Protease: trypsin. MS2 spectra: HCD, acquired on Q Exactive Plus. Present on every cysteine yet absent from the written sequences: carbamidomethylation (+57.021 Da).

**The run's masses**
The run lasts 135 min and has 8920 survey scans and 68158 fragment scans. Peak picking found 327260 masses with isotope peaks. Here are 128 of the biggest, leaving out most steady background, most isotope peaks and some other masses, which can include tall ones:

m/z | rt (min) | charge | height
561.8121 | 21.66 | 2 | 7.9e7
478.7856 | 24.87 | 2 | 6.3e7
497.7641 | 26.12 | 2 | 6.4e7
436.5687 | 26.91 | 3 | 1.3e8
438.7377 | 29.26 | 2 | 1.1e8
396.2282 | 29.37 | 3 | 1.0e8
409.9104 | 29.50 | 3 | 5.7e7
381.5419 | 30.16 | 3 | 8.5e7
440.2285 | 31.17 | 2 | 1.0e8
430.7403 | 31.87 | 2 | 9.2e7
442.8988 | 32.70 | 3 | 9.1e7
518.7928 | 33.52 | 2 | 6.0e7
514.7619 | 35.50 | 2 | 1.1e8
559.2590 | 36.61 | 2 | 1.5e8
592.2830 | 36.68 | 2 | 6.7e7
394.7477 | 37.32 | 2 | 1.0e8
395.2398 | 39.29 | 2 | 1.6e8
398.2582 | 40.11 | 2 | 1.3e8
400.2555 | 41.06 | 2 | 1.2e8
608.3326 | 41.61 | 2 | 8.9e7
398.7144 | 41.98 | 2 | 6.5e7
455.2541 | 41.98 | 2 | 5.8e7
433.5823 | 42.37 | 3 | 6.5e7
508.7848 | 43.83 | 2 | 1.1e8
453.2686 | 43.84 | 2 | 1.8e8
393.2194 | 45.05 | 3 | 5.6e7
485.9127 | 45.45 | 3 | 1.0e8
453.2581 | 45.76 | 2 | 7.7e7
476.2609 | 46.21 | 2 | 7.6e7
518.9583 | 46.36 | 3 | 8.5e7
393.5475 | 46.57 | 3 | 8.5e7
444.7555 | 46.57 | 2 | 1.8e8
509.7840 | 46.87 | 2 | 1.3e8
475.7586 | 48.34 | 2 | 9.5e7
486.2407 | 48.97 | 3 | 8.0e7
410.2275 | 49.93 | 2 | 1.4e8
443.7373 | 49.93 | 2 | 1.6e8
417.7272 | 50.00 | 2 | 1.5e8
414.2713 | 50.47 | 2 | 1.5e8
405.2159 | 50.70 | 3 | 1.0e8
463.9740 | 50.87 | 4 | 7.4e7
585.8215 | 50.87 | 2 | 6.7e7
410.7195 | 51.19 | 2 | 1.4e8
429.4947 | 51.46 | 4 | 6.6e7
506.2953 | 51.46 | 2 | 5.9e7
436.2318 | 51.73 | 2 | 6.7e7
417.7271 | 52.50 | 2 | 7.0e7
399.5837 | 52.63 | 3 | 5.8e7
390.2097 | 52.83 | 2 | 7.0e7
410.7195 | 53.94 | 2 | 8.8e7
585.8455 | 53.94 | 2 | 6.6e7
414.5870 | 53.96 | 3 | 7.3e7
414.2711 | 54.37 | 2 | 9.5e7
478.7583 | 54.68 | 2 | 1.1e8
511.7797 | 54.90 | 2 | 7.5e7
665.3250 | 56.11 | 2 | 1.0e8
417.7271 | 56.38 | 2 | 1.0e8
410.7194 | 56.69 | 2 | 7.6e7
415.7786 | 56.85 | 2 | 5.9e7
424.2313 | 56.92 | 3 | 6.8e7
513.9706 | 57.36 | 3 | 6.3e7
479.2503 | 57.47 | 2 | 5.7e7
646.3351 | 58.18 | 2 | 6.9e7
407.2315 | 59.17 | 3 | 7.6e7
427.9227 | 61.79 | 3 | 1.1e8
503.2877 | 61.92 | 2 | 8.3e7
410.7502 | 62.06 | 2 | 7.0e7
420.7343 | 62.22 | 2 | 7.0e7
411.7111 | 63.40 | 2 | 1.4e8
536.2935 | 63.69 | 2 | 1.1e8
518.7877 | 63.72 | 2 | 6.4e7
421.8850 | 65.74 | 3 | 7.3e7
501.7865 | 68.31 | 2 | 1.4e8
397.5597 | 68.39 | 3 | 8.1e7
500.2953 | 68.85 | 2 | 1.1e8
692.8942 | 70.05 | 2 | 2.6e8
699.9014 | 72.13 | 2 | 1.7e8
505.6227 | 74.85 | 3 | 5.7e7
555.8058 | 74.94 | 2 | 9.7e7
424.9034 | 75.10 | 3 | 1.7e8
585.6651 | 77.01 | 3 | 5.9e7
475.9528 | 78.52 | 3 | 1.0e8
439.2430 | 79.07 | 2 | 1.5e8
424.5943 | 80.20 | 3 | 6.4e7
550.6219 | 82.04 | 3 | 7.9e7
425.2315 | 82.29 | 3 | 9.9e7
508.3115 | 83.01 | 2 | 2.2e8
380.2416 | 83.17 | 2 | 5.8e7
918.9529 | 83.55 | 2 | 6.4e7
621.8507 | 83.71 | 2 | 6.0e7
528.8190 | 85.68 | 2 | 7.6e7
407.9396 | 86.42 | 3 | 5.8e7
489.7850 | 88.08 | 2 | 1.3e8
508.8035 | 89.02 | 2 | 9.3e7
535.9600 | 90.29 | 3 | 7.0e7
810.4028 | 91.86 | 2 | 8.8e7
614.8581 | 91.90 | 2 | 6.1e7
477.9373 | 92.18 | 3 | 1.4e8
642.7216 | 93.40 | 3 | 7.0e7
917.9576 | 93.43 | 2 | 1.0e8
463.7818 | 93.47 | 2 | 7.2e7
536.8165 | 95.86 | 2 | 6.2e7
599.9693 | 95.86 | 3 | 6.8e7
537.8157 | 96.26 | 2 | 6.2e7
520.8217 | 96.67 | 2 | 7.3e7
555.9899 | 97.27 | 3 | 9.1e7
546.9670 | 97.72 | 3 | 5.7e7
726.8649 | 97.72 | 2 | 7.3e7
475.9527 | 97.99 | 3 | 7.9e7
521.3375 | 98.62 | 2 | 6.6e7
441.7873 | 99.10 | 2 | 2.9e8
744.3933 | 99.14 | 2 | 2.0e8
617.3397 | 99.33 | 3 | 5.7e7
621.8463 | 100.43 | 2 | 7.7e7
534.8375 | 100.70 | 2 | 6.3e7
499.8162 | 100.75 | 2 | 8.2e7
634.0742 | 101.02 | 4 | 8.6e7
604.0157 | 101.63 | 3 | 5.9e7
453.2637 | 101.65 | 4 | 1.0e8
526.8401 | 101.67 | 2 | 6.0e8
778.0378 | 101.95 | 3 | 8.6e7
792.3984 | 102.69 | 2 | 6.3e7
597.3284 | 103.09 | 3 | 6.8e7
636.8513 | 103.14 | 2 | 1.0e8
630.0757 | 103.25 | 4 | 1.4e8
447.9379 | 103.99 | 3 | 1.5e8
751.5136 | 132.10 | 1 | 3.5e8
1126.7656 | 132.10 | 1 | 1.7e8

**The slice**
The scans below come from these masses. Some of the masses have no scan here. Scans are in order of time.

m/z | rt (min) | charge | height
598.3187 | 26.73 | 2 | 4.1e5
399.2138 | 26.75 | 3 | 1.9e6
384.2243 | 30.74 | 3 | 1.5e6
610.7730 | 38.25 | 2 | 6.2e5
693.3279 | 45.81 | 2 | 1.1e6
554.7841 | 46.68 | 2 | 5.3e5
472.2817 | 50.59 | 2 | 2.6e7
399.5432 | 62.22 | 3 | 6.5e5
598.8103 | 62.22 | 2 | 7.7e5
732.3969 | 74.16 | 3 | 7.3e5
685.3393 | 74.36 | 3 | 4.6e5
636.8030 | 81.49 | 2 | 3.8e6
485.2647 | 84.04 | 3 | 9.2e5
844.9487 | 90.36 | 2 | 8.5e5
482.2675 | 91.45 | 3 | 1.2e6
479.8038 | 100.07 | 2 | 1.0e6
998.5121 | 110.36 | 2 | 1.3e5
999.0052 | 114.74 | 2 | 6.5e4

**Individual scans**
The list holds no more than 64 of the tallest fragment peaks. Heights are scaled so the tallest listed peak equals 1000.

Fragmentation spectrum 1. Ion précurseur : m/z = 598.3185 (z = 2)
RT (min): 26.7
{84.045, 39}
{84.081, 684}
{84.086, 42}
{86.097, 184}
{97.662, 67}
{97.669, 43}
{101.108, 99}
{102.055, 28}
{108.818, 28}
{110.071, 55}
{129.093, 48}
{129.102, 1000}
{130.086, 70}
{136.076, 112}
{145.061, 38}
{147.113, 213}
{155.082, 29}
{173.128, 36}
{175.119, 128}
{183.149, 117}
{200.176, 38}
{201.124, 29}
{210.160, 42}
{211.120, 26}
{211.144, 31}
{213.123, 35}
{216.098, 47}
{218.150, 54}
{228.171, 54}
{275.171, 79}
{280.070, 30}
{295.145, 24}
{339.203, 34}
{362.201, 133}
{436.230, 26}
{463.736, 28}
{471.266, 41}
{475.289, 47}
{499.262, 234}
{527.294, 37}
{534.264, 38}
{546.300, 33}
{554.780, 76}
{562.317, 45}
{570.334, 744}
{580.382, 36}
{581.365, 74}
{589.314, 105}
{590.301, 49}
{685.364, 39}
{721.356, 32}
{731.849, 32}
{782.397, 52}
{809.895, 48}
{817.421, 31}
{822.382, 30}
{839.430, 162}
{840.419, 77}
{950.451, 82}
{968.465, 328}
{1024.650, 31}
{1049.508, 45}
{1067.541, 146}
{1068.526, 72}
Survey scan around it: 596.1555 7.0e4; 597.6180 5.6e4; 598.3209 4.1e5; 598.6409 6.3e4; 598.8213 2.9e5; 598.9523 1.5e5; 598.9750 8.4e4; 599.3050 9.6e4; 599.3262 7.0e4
Candidates:
  KVEGGYSLSGAK (prob. 0.99)
Fragment assignments: 84.05 (imm(E-H2O)) | 84.08 (imm(K-NH3)) | 86.10 (imm(L/I)) | 101.11 (a1) | 102.06 (imm(E)) | 129.10 (y1-H2O) | 130.09 (y1-NH3) | 136.08 (imm(Y)) | 147.11 (y1) | 200.18 (a2) | 201.12 (y2-NH3) | 210.16 (b2-H2O) | 211.14 (b2-NH3) | 216.10 (internal SGA) | 218.15 (y2) | 228.17 (b2) | 275.17 (y3) | 339.20 (b3-H2O) | 362.20 (y4) | 475.29 (y5) | 534.26 (y11++) | 562.32 (y6) | 589.31 (p-H2O++) | 721.36 (b7) | 782.40 (y8) | 817.42 (b8-NH3) | 839.43 (y9) | 950.45 (y10-H2O) | 968.47 (y10) | 1049.51 (b11) | 1067.54 (y11)

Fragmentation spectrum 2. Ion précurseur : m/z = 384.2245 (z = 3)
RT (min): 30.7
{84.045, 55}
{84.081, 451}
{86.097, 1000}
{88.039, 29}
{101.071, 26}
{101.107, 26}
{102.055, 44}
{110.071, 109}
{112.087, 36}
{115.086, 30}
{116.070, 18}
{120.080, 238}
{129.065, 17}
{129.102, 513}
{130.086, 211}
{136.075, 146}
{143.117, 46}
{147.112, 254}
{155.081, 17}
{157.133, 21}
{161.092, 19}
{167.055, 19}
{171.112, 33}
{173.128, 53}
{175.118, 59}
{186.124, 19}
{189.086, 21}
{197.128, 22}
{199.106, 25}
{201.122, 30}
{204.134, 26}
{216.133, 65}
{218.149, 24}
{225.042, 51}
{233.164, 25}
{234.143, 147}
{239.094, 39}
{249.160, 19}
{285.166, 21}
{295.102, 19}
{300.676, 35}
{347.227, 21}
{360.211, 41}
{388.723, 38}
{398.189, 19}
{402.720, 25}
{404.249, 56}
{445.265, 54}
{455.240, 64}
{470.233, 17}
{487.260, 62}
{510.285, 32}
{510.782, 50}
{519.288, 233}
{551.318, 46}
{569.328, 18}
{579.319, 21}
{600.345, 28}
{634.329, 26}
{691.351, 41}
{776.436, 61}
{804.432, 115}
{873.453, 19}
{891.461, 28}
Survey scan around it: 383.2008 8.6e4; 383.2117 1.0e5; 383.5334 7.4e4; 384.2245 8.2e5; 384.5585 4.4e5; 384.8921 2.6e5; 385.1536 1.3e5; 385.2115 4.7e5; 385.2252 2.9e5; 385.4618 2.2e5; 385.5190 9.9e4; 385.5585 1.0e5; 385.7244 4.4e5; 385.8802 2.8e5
Candidates:
  IKRSDFGLSK (prob. 0.99)
Fragment assignments: 84.08 (imm(K-NH3)) | 86.10 (imm(L/I)) | 88.04 (imm(D)) | 101.11 (imm(K)) | 112.09 (imm(R-NH3)) | 120.08 (imm(F)) | 129.10 (y1-H2O) | 130.09 (y1-NH3) | 143.12 (internal GL-CO) | 147.11 (y1) | 171.11 (internal GL) | 173.13 (internal LS-CO) | 201.12 (internal LS) | 216.13 (y2-H2O) | 234.14 (y2) | 300.68 (b5++) | 347.23 (y3) | 402.72 (b7++) | 404.25 (y4) | 455.24 (y8++) | 487.26 (internal KRSD) | 510.29 (y9-H2O++) | 519.29 (y9++) | 551.32 (y5) | 600.35 (b5) | 776.44 (a7) | 804.43 (b7) | 891.46 (y8-H2O)

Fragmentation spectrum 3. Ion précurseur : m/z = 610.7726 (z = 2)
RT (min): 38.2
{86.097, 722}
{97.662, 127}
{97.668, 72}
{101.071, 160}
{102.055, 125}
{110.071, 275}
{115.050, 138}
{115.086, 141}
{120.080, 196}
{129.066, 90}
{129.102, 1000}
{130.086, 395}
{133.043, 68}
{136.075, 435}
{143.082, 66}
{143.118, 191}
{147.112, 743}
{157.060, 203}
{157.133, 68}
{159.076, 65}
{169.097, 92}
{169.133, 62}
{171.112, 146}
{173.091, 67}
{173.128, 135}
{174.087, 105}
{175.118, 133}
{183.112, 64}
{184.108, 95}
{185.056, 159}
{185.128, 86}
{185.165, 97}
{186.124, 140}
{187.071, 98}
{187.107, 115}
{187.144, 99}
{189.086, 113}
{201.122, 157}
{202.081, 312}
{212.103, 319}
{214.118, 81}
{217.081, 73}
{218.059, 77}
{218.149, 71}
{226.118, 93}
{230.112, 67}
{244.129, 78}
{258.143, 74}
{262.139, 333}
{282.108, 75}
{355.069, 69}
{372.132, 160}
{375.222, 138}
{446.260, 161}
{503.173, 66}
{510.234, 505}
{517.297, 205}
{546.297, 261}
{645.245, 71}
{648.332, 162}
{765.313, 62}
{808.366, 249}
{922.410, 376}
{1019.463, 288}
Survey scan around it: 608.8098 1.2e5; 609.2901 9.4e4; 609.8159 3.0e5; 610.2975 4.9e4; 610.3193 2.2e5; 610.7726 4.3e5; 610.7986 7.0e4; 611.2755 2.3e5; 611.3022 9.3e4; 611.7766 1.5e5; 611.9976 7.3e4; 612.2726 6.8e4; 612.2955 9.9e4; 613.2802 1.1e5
Candidates:
  SNPNCMAALDK (prob. 0.99)
Fragment assignments: 86.10 (imm(L/I)) | 115.09 (internal AA-CO) | 129.10 (y1-H2O) | 130.09 (y1-NH3) | 133.04 (imm(C(cam))) | 143.08 (internal AA) | 147.11 (y1) | 157.13 (internal AL-CO) | 174.09 (a2) | 184.11 (internal NP-CO) | 185.06 (b2-NH3) | 185.13 (internal AL) | 202.08 (b2) | 212.10 (internal NP) | 244.13 (y2-H2O) | 262.14 (y2) | 282.11 (b3-NH3) | 372.13 (internal PNC) | 375.22 (y3) | 446.26 (y4) | 503.17 (internal PNCM) | 510.23 (y9++) | 517.30 (y5) | 645.25 (internal PNCMAA) | 648.33 (y6) | 808.37 (y7) | 922.41 (y8) | 1019.46 (y9)

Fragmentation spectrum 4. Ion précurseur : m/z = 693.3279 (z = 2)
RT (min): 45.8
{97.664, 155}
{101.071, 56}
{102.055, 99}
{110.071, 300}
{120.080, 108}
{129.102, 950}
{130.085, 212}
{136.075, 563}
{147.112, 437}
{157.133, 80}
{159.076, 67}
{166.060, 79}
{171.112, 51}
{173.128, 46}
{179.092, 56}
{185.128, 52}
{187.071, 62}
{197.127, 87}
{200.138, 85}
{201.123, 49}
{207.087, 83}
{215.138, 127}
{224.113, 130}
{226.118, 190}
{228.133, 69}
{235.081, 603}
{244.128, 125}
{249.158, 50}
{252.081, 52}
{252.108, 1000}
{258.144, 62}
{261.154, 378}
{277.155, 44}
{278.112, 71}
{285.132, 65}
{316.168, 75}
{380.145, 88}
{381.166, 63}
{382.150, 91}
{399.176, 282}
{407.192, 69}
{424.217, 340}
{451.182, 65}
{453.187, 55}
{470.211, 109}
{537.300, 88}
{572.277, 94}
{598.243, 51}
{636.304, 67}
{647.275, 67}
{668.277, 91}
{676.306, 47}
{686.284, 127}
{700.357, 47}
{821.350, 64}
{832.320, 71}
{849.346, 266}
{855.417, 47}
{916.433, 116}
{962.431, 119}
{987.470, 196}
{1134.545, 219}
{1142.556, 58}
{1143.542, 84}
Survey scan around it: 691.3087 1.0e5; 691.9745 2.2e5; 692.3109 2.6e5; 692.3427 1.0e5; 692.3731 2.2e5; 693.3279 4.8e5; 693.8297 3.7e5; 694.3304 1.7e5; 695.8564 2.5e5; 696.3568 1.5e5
Candidates:
  NHFASEYIYNK (prob. 0.99)
Fragment assignments: 102.06 (imm(E)) | 110.07 (imm(H)) | 120.08 (imm(F)) | 129.10 (y1-H2O) | 130.09 (y1-NH3) | 136.08 (imm(Y)) | 147.11 (y1) | 159.08 (internal AS) | 224.11 (a2) | 235.08 (b2-NH3) | 244.13 (y2-NH3) | 249.16 (internal YI-CO) | 252.11 (b2) | 261.15 (y2) | 277.16 (internal YI) | 278.11 (internal YN) | 285.13 (internal HF) | 380.15 (internal SEY) | 381.17 (b3-H2O) | 382.15 (b3-NH3) | 399.18 (b3) | 407.19 (y3-NH3) | 424.22 (y3) | 451.18 (internal ASEY) | 453.19 (b4-NH3) | 470.21 (b4) | 537.30 (y4) | 636.30 (y10++) | 668.28 (b6-H2O) | 686.28 (b6) | 700.36 (y5) | 821.35 (a7) | 832.32 (b7-NH3) | 849.35 (b7) | 916.43 (y7) | 962.43 (b8) | 987.47 (y8) | 1134.55 (y9)

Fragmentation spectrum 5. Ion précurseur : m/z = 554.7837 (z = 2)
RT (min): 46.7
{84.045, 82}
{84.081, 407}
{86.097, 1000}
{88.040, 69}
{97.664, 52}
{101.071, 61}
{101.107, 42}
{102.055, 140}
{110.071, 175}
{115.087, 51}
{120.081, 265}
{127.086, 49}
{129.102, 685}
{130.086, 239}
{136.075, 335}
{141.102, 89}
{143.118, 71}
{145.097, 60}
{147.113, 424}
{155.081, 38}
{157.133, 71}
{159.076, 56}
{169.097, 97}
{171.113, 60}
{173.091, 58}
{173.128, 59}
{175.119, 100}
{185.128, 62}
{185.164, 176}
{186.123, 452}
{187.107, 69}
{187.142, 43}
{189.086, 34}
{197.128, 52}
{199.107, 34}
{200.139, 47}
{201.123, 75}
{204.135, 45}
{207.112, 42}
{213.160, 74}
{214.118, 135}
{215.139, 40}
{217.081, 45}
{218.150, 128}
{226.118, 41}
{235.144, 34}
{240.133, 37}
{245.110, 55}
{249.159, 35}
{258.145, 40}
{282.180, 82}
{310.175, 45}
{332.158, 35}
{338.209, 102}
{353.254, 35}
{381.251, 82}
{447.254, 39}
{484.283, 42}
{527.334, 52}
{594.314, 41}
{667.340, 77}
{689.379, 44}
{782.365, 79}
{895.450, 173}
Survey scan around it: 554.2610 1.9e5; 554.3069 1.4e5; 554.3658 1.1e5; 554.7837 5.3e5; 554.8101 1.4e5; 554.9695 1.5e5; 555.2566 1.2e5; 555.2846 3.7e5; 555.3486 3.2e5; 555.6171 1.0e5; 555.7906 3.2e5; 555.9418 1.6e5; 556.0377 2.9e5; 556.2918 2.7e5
Candidates:
  NVLN[Deamidated]GYGTAAK (prob. 0.99)
Fragment assignments: 84.08 (imm(K-NH3)) | 86.10 (imm(L/I)) | 101.11 (imm(K)) | 129.10 (y1-H2O) | 130.09 (y1-NH3) | 136.08 (imm(Y)) | 145.10 (internal TA-CO) | 147.11 (y1) | 155.08 (internal TA-H2O) | 159.08 (internal GT) | 173.09 (internal TA) | 185.16 (internal VL-CO) | 186.12 (a2) | 200.14 (y2-H2O) | 201.12 (y2-NH3) | 213.16 (internal VL) | 214.12 (b2) | 218.15 (y2) | 310.18 (b3-NH3) | 447.25 (y5) | 667.34 (y7) | 782.37 (y8) | 895.45 (y9)

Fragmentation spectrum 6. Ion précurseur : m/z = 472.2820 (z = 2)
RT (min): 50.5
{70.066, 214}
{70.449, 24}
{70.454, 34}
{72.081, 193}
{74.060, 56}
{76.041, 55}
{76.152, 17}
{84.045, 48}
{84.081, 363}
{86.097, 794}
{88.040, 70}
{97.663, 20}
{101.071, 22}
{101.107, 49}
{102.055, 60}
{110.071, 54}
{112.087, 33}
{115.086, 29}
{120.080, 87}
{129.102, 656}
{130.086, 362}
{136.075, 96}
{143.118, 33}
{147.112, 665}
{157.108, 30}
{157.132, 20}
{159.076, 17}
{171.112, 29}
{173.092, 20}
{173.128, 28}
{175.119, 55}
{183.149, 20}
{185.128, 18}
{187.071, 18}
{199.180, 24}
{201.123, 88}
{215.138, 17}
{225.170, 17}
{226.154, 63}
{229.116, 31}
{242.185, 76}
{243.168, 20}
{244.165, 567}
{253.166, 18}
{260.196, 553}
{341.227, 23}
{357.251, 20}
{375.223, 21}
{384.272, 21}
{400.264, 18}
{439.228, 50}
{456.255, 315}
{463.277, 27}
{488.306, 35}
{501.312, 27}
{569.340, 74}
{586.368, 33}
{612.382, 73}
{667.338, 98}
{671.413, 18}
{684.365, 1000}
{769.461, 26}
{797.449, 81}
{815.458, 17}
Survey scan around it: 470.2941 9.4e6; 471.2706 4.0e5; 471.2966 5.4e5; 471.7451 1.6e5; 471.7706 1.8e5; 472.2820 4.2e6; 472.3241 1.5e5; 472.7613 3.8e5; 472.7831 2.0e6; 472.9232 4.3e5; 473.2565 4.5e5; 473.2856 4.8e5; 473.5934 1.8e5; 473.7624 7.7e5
Candidates:
  RLADLDLK (prob. 0.99)
Fragment assignments: 84.08 (imm(K-NH3)) | 86.10 (imm(L/I)) | 88.04 (imm(D)) | 101.11 (imm(K)) | 112.09 (imm(R-NH3)) | 129.10 (y1-H2O) | 130.09 (y1-NH3) | 147.11 (y1) | 157.13 (internal LA-CO) | 159.08 (internal AD-CO) | 185.13 (internal LA) | 187.07 (internal AD) | 201.12 (internal DL-CO) | 229.12 (internal DL) | 242.19 (y2-H2O) | 243.17 (y2-NH3) | 253.17 (b2-NH3) | 260.20 (y2) | 341.23 (b3) | 375.22 (y3) | 439.23 (b4-NH3) | 456.26 (b4) | 463.28 (p-H2O++) | 488.31 (y4) | 569.34 (b5) | 667.34 (b6-NH3) | 684.37 (b6) | 797.45 (b7)

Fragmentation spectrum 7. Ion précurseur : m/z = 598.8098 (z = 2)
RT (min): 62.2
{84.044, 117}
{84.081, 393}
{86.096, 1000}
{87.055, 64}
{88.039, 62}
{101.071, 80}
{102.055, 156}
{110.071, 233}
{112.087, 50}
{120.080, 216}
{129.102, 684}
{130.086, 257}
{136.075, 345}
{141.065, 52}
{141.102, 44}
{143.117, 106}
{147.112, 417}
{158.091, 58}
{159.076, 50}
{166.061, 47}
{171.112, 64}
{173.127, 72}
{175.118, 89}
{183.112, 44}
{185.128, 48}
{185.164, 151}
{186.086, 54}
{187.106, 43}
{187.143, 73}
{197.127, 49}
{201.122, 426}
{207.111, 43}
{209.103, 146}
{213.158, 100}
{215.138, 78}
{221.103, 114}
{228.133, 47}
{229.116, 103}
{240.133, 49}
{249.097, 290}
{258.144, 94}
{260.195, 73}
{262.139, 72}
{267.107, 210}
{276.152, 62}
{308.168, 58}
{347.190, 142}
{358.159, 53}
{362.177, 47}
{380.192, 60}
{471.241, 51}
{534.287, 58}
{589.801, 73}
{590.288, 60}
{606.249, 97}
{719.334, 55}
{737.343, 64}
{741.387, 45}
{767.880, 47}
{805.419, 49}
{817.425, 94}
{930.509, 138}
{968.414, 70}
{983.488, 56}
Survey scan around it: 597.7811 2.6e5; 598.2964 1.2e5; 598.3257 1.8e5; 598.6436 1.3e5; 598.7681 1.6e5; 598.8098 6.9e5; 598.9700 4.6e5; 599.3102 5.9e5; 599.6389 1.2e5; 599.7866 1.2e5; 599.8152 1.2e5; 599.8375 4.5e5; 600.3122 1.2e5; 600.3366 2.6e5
Candidates:
  EHLEDLIAEK (prob. 0.99)
Fragment assignments: 84.04 (imm(E-H2O)) | 84.08 (imm(K-NH3)) | 86.10 (imm(L/I)) | 88.04 (imm(D)) | 102.06 (a1) | 110.07 (imm(H)) | 129.10 (y1-H2O) | 130.09 (y1-NH3) | 147.11 (y1) | 185.13 (internal IA) | 201.12 (internal DL-CO) | 229.12 (internal DL) | 249.10 (b2-H2O) | 258.14 (y2-H2O) | 267.11 (b2) | 276.15 (y2) | 347.19 (y3) | 358.16 (internal LED) | 362.18 (b3-H2O) | 380.19 (b3) | 471.24 (internal LEDL) | 534.29 (y9++) | 589.80 (p-H2O++) | 606.25 (b5-H2O) | 719.33 (b6-H2O) | 737.34 (b6) | 817.43 (y7) | 930.51 (y8)

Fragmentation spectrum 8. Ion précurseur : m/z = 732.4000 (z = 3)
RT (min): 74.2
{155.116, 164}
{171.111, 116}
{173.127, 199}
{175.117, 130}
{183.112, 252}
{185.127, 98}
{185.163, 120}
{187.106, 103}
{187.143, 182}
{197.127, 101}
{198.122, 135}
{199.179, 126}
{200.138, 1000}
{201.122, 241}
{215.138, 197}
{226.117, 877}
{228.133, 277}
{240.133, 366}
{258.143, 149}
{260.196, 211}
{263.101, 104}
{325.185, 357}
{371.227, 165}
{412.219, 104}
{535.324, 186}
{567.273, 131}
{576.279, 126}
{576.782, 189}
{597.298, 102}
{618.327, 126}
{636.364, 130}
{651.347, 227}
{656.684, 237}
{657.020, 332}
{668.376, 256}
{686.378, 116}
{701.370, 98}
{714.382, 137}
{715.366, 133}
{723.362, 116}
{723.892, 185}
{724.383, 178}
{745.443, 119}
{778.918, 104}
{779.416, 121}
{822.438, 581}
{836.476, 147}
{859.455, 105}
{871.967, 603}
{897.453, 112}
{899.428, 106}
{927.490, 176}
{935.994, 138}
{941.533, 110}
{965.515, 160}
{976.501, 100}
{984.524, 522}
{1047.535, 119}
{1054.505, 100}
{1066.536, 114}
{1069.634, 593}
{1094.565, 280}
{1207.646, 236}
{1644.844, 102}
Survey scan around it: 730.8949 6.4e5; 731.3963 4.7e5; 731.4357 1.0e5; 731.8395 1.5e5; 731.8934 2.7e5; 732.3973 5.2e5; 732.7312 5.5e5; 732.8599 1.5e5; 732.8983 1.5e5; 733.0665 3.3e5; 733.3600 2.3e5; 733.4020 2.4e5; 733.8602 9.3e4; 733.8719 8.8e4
Candidates:
  NLPQVSGQSSQPQVSRELLK (prob. 0.99)
Fragment assignments: 187.14 (y3++) | 200.14 (a2) | 228.13 (b2) | 260.20 (y2) | 325.19 (b3) | 412.22 (internal PQVS) | 535.32 (y9++) | 597.30 (internal PQVSGQ) | 656.68 (y18+++) | 657.02 (y18+++ iso1) | 686.38 (y12++) | 745.44 (y6) | 778.92 (y14++) | 779.42 (y14++ iso1) | 822.44 (y15++) | 871.97 (y16++) | 927.49 (y17-NH3++) | 935.99 (y17++) | 984.52 (y18++) | 1069.63 (y9)

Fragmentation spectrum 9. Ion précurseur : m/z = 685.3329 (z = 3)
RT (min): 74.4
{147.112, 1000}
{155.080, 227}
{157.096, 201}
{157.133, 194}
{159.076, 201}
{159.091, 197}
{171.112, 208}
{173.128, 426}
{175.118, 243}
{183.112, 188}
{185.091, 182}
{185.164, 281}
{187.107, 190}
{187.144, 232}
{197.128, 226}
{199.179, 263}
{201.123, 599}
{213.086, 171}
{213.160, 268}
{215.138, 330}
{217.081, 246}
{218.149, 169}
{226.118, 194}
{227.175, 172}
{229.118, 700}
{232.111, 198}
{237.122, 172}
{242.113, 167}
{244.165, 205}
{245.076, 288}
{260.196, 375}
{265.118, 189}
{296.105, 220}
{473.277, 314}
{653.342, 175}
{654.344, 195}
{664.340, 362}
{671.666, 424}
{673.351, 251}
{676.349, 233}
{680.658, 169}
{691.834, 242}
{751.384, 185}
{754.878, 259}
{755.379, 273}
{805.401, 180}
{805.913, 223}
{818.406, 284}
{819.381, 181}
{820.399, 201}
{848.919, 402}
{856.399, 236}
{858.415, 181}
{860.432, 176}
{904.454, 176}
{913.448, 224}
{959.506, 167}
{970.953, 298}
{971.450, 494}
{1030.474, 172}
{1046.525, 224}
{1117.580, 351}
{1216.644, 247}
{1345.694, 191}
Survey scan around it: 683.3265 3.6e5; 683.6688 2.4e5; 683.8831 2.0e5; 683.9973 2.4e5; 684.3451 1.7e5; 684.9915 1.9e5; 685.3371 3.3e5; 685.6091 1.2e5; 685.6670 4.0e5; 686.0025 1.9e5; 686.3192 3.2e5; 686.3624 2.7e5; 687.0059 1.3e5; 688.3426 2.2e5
Candidates:
  LN[Deamidated]ESTYEVSAVREGEELK (prob. 0.99)
Fragment assignments: 147.11 (y1) | 201.12 (a2) | 229.12 (b2) | 260.20 (y2) | 664.34 (y12-H2O++) | 673.35 (y12++) | 754.88 (y13++) | 755.38 (y13++ iso1) | 805.40 (y14++) | 848.92 (y15++) | 860.43 (y7) | 913.45 (y16++) | 959.51 (y8) | 970.95 (y17++) | 971.45 (y17++ iso1) | 1117.58 (y10) | 1216.64 (y11) | 1345.69 (y12)

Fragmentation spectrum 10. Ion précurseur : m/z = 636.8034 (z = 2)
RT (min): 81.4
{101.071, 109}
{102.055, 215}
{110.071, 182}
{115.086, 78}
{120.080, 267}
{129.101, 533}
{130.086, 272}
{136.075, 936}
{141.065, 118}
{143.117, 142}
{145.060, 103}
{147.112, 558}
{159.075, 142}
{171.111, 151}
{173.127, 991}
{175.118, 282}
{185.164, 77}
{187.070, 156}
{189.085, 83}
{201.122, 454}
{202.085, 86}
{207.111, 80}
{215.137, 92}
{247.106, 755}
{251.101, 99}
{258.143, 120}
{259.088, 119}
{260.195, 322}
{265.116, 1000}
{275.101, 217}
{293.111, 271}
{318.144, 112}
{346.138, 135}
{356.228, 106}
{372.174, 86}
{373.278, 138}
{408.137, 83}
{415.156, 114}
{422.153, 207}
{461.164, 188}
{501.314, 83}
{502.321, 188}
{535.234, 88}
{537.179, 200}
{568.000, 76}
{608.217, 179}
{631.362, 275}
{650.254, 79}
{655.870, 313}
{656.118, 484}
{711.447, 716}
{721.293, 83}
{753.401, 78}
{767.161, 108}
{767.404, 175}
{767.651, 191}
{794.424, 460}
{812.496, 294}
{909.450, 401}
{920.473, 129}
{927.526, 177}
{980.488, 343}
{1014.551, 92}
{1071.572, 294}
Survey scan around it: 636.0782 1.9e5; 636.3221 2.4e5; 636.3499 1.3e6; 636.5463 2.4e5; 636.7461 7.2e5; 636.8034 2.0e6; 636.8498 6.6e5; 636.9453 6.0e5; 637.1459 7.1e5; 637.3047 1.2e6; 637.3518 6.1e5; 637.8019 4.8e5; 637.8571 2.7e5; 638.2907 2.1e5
Candidates:
  EYADYEEILK (prob. 0.99)
Fragment assignments: 102.06 (a1) | 129.10 (y1-H2O) | 130.09 (y1-NH3) | 136.08 (imm(Y)) | 147.11 (y1) | 260.20 (y2) | 265.12 (a2) | 275.10 (b2-H2O) | 293.11 (b2) | 346.14 (b3-H2O) | 372.17 (internal EEI) | 373.28 (y3) | 408.14 (internal DYE) | 422.15 (internal YEE) | 461.16 (b4-H2O) | 502.32 (y4) | 535.23 (internal YEEI) | 537.18 (internal DYEE) | 631.36 (y5) | 794.42 (y6) | 909.45 (y7) | 980.49 (y8)

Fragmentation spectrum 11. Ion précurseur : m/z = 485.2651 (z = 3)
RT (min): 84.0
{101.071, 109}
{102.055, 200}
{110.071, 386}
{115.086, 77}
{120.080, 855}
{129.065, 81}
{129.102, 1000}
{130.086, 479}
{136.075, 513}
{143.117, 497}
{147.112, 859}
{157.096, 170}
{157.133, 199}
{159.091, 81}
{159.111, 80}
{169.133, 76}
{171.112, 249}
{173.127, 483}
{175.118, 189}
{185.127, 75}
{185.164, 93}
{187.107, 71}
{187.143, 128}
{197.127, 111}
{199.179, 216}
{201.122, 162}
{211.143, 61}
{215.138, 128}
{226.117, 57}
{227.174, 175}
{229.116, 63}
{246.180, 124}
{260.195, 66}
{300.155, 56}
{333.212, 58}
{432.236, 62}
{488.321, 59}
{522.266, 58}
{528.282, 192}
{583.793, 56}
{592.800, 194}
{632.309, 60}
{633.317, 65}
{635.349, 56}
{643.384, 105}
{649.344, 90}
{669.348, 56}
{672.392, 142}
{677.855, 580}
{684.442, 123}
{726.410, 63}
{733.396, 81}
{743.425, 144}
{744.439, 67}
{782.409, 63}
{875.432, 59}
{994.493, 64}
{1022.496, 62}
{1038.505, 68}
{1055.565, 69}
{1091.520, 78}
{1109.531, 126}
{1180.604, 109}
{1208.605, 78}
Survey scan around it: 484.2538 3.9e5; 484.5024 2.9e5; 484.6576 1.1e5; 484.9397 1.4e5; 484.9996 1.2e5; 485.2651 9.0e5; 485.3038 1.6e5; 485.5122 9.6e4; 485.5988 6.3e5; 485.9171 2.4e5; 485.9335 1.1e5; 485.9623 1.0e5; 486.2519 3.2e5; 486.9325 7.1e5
Candidates:
  VGLETGRFNFSVK (prob. 0.99)
Fragment assignments: 102.06 (imm(E)) | 120.08 (imm(F)) | 129.10 (a2) | 130.09 (y1-NH3) | 143.12 (internal GL-CO) | 147.11 (y1) | 157.10 (b2) | 159.11 (internal SV-CO) | 171.11 (internal GL) | 187.11 (internal SV) | 246.18 (y2) | 300.16 (internal GLE) | 333.21 (y3) | 528.28 (y9++) | 583.79 (y10-H2O++) | 592.80 (y10++) | 649.34 (y11++) | 669.35 (y12-NH3++) | 677.86 (y12++) | 1055.57 (y9) | 1180.60 (a11) | 1208.61 (b11)

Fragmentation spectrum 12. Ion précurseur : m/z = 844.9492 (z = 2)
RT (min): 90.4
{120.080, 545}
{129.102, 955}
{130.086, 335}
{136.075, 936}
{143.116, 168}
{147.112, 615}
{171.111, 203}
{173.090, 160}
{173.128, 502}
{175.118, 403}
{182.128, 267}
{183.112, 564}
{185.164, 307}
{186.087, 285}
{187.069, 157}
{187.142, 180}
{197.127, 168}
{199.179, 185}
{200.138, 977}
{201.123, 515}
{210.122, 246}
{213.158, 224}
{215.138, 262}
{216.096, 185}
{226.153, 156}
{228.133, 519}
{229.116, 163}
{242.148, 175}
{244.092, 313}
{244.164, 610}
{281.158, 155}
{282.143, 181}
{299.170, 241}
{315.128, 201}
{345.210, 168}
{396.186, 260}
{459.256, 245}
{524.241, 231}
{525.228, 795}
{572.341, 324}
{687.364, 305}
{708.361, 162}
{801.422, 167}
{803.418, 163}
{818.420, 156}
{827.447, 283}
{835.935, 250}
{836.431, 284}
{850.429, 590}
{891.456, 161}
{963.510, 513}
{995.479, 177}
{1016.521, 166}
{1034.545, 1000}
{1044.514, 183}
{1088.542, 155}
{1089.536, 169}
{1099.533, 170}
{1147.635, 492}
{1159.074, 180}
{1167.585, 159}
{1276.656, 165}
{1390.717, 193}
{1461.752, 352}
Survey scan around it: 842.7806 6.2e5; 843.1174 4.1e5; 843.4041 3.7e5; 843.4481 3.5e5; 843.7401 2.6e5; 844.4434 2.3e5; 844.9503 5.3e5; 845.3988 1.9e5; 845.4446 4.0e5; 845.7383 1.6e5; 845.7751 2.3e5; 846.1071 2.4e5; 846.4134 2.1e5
Candidates:
  QVANEIALYDINTPK (prob. 0.99)
Fragment assignments: 129.10 (y1-H2O) | 130.09 (y1-NH3) | 136.08 (imm(Y)) | 143.12 (internal VA-CO) | 147.11 (y1) | 171.11 (internal VA) | 186.09 (internal AN) | 200.14 (a2) | 201.12 (internal DI-CO) | 210.12 (b2-H2O) | 216.10 (internal NT) | 226.15 (y2-H2O) | 228.13 (b2) | 229.12 (internal DI) | 244.09 (internal NE) | 244.16 (y2) | 281.16 (b3-H2O) | 282.14 (b3-NH3) | 299.17 (b3) | 315.13 (internal ANE) | 345.21 (y3) | 396.19 (b4-NH3) | 459.26 (y4) | 524.24 (b5-H2O) | 525.23 (b5-NH3) | 572.34 (y5) | 687.36 (y6) | 708.36 (b7-H2O) | 835.94 (p-H2O++) | 836.43 (p-NH3++) | 850.43 (y7) | 963.51 (y8) | 1034.55 (y9) | 1099.53 (b10-H2O) | 1147.64 (y10) | 1390.72 (y12) | 1461.75 (y13)

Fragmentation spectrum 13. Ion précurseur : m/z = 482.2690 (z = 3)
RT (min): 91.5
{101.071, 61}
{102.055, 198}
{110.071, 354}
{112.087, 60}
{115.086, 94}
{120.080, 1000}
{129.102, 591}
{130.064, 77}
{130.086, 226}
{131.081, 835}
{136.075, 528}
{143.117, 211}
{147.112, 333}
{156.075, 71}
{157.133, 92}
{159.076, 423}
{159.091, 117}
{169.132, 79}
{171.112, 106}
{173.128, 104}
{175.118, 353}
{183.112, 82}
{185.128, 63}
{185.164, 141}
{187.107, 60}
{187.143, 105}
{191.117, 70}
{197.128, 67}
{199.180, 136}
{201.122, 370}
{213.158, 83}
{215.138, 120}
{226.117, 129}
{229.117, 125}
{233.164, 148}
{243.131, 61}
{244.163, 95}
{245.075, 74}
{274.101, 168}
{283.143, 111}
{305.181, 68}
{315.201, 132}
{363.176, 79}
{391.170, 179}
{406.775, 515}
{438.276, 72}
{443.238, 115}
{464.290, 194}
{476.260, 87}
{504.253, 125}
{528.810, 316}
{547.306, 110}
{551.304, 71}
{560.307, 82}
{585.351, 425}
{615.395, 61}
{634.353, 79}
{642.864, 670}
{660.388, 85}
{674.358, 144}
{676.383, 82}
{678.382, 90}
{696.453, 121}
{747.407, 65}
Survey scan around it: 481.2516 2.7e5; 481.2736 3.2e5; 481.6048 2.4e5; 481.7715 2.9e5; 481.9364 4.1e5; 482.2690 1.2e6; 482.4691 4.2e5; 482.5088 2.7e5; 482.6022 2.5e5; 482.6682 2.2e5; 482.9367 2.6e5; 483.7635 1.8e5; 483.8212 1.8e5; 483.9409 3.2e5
Candidates:
  SADLEDVGLRVLR picked at isotope +2 (prob. 0.90)
Fragment assignments: 102.06 (imm(E)) | 112.09 (imm(R-NH3)) | 131.08 (a2) | 159.08 (b2) | 175.12 (y1) | 274.10 (b3) | 406.78 (y7++) | 464.29 (y8++) | 528.81 (y9++) | 585.35 (y10++) | 634.35 (y11-NH3++) | 642.86 (y11++) | 678.38 (y12++) | 696.45 (y6-NH3)

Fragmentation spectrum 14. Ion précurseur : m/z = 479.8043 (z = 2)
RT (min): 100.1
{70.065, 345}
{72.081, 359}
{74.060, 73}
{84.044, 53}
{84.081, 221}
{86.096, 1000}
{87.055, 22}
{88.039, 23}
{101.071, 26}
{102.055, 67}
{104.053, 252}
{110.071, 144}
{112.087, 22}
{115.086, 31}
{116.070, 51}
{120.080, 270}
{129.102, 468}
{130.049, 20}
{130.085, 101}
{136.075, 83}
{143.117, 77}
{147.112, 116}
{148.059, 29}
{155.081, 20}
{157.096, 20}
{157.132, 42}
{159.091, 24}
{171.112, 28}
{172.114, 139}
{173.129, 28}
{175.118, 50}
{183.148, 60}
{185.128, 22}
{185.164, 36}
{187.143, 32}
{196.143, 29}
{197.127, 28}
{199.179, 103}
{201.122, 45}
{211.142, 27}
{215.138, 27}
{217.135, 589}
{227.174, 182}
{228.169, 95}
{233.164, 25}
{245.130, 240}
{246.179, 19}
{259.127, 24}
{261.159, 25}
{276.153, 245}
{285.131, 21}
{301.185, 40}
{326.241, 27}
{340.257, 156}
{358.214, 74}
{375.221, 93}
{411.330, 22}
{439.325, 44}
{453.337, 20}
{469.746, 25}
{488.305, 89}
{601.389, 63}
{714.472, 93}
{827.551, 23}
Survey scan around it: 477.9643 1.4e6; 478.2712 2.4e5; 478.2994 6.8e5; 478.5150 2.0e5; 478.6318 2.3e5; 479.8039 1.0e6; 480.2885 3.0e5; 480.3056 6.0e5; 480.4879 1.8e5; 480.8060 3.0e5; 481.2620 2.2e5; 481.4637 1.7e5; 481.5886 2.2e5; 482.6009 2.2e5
Candidates:
  MLLILVKE (prob. 0.98)
Fragment assignments: 72.08 (imm(V)) | 84.04 (imm(E-H2O)) | 84.08 (imm(K-NH3)) | 86.10 (imm(L/I)) | 102.06 (imm(E)) | 104.05 (imm(M)) | 130.05 (y1-H2O) | 148.06 (y1) | 199.18 (internal LL-CO) | 217.14 (a2) | 227.17 (internal LL) | 228.17 (internal VK) | 245.13 (b2) | 259.13 (y2-NH3) | 276.15 (y2) | 326.24 (internal ILV) | 340.26 (internal LLI) | 358.21 (b3) | 375.22 (y3) | 439.33 (internal LILV) | 453.34 (internal LLIL) | 488.31 (y4) | 601.39 (y5) | 714.47 (y6) | 827.55 (y7)

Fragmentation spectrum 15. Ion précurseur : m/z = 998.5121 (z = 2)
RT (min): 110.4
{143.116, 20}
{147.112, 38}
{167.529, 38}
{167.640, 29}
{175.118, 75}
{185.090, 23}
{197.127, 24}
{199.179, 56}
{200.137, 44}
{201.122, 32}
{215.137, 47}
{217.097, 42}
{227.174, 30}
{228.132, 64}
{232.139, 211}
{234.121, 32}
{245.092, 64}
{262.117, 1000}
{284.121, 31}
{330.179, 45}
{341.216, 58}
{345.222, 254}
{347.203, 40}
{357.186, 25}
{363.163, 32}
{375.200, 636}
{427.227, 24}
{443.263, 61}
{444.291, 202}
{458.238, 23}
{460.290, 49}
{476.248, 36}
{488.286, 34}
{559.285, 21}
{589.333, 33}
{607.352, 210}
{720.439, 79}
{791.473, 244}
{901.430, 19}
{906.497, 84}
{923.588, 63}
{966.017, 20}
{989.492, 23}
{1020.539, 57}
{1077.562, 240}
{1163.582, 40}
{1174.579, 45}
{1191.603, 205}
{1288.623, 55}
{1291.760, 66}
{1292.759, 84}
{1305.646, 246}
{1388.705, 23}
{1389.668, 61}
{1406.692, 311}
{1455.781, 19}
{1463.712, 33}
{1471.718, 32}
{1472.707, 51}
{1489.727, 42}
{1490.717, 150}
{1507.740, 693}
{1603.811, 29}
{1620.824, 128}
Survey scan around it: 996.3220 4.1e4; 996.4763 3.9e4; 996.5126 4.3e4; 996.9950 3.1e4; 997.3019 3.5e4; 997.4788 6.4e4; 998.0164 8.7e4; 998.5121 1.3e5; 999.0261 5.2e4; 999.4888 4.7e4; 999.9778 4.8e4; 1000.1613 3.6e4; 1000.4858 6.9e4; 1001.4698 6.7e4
Candidates:
  FNLITTNNGNDALYVLGR picked at isotope +1 (prob. 0.90)
Fragment assignments: 175.12 (y1) | 197.13 (internal IT-H2O) | 199.18 (internal LI-CO) | 200.14 (internal NL-CO) | 215.14 (internal IT) | 227.17 (internal LI) | 228.13 (internal NL) | 232.14 (y2) | 234.12 (a2) | 245.09 (b2-NH3) | 262.12 (b2) | 341.22 (internal NLI) | 345.22 (y3) | 347.20 (a3) | 357.19 (b3-H2O) | 375.20 (b3) | 444.29 (y4) | 460.29 (a4) | 488.29 (b4) | 589.33 (b5) | 607.35 (y5) | 720.44 (y6) | 791.47 (y7) | 901.43 (b8-NH3) | 906.50 (y8) | 989.49 (p-NH3++) | 1020.54 (y9) | 1077.56 (y10) | 1174.58 (y11-NH3) | 1191.60 (y11) | 1288.62 (y12-NH3) | 1305.65 (y12) | 1389.67 (y13-NH3) | 1406.69 (y13) | 1489.73 (y14-H2O) | 1490.72 (y14-NH3) | 1507.74 (y14) | 1603.81 (y15-NH3) | 1620.82 (y15)

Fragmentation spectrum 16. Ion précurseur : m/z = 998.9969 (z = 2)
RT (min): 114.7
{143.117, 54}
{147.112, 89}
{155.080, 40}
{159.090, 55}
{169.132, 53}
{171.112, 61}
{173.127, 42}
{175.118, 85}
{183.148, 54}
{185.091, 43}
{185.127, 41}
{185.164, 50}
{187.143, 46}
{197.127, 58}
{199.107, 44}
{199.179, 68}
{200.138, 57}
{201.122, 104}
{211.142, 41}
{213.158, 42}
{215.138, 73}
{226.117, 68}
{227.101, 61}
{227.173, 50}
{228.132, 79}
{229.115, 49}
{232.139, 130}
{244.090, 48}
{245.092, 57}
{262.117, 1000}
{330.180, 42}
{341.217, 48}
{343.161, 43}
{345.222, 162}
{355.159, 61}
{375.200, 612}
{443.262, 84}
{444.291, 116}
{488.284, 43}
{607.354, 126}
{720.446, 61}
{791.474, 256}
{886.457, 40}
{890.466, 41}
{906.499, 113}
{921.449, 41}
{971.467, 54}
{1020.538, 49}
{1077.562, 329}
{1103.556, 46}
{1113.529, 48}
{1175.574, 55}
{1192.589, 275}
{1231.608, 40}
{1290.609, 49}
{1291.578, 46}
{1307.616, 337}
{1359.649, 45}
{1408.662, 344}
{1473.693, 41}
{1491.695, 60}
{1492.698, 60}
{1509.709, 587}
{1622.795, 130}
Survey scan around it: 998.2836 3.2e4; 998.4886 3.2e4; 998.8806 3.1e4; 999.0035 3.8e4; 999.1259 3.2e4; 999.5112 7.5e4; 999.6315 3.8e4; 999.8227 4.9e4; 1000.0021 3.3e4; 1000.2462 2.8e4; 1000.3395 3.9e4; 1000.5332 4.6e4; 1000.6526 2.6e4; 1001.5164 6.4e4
Candidates:
  FNLITTN[Deamidated]N[Deamidated]GNDALYVLGR (prob. 0.99)
Fragment assignments: 143.12 (internal LG-CO) | 171.11 (internal LG) | 175.12 (y1) | 185.13 (internal AL) | 185.16 (internal VL-CO) | 187.14 (internal IT-CO) | 197.13 (internal IT-H2O) | 199.18 (internal LI-CO) | 200.14 (internal NL-CO) | 213.16 (internal VL) | 215.14 (internal IT) | 227.17 (internal LI) | 228.13 (internal NL) | 232.14 (y2) | 245.09 (b2-NH3) | 262.12 (b2) | 341.22 (internal NLI) | 345.22 (y3) | 375.20 (b3) | 444.29 (y4) | 488.28 (b4) | 607.35 (y5) | 791.47 (y7) | 906.50 (y8) | 1020.54 (y9) | 1077.56 (y10) | 1192.59 (y11) | 1307.62 (y12) | 1408.66 (y13) | 1491.70 (y14-H2O) | 1492.70 (y14-H2O iso1) | 1509.71 (y14) | 1622.80 (y15)

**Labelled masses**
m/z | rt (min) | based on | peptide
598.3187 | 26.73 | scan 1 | KVEGGYSLSGAK
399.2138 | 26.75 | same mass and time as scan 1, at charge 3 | KVEGGYSLSGAK
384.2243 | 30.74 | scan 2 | IKRSDFGLSK
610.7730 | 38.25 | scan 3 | SNPNCMAALDK
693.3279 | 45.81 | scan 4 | NHFASEYIYNK
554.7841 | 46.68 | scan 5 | NVLN[Deamidated]GYGTAAK
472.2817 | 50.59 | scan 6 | RLADLDLK
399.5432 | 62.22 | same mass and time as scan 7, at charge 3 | EHLEDLIAEK
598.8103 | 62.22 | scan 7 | EHLEDLIAEK
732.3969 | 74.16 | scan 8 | NLPQVSGQSSQPQVSRELLK
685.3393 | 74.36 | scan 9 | LN[Deamidated]ESTYEVSAVREGEELK
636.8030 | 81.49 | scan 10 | EYADYEEILK
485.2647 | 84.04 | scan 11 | VGLETGRFNFSVK
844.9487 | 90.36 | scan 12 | QVANEIALYDINTPK
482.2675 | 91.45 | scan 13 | SADLEDVGLRVLR picked at isotope +2
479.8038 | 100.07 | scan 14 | MLLILVKE
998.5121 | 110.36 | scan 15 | FNLITTNNGNDALYVLGR picked at isotope +1
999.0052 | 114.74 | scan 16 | FNLITTN[Deamidated]N[Deamidated]GNDALYVLGR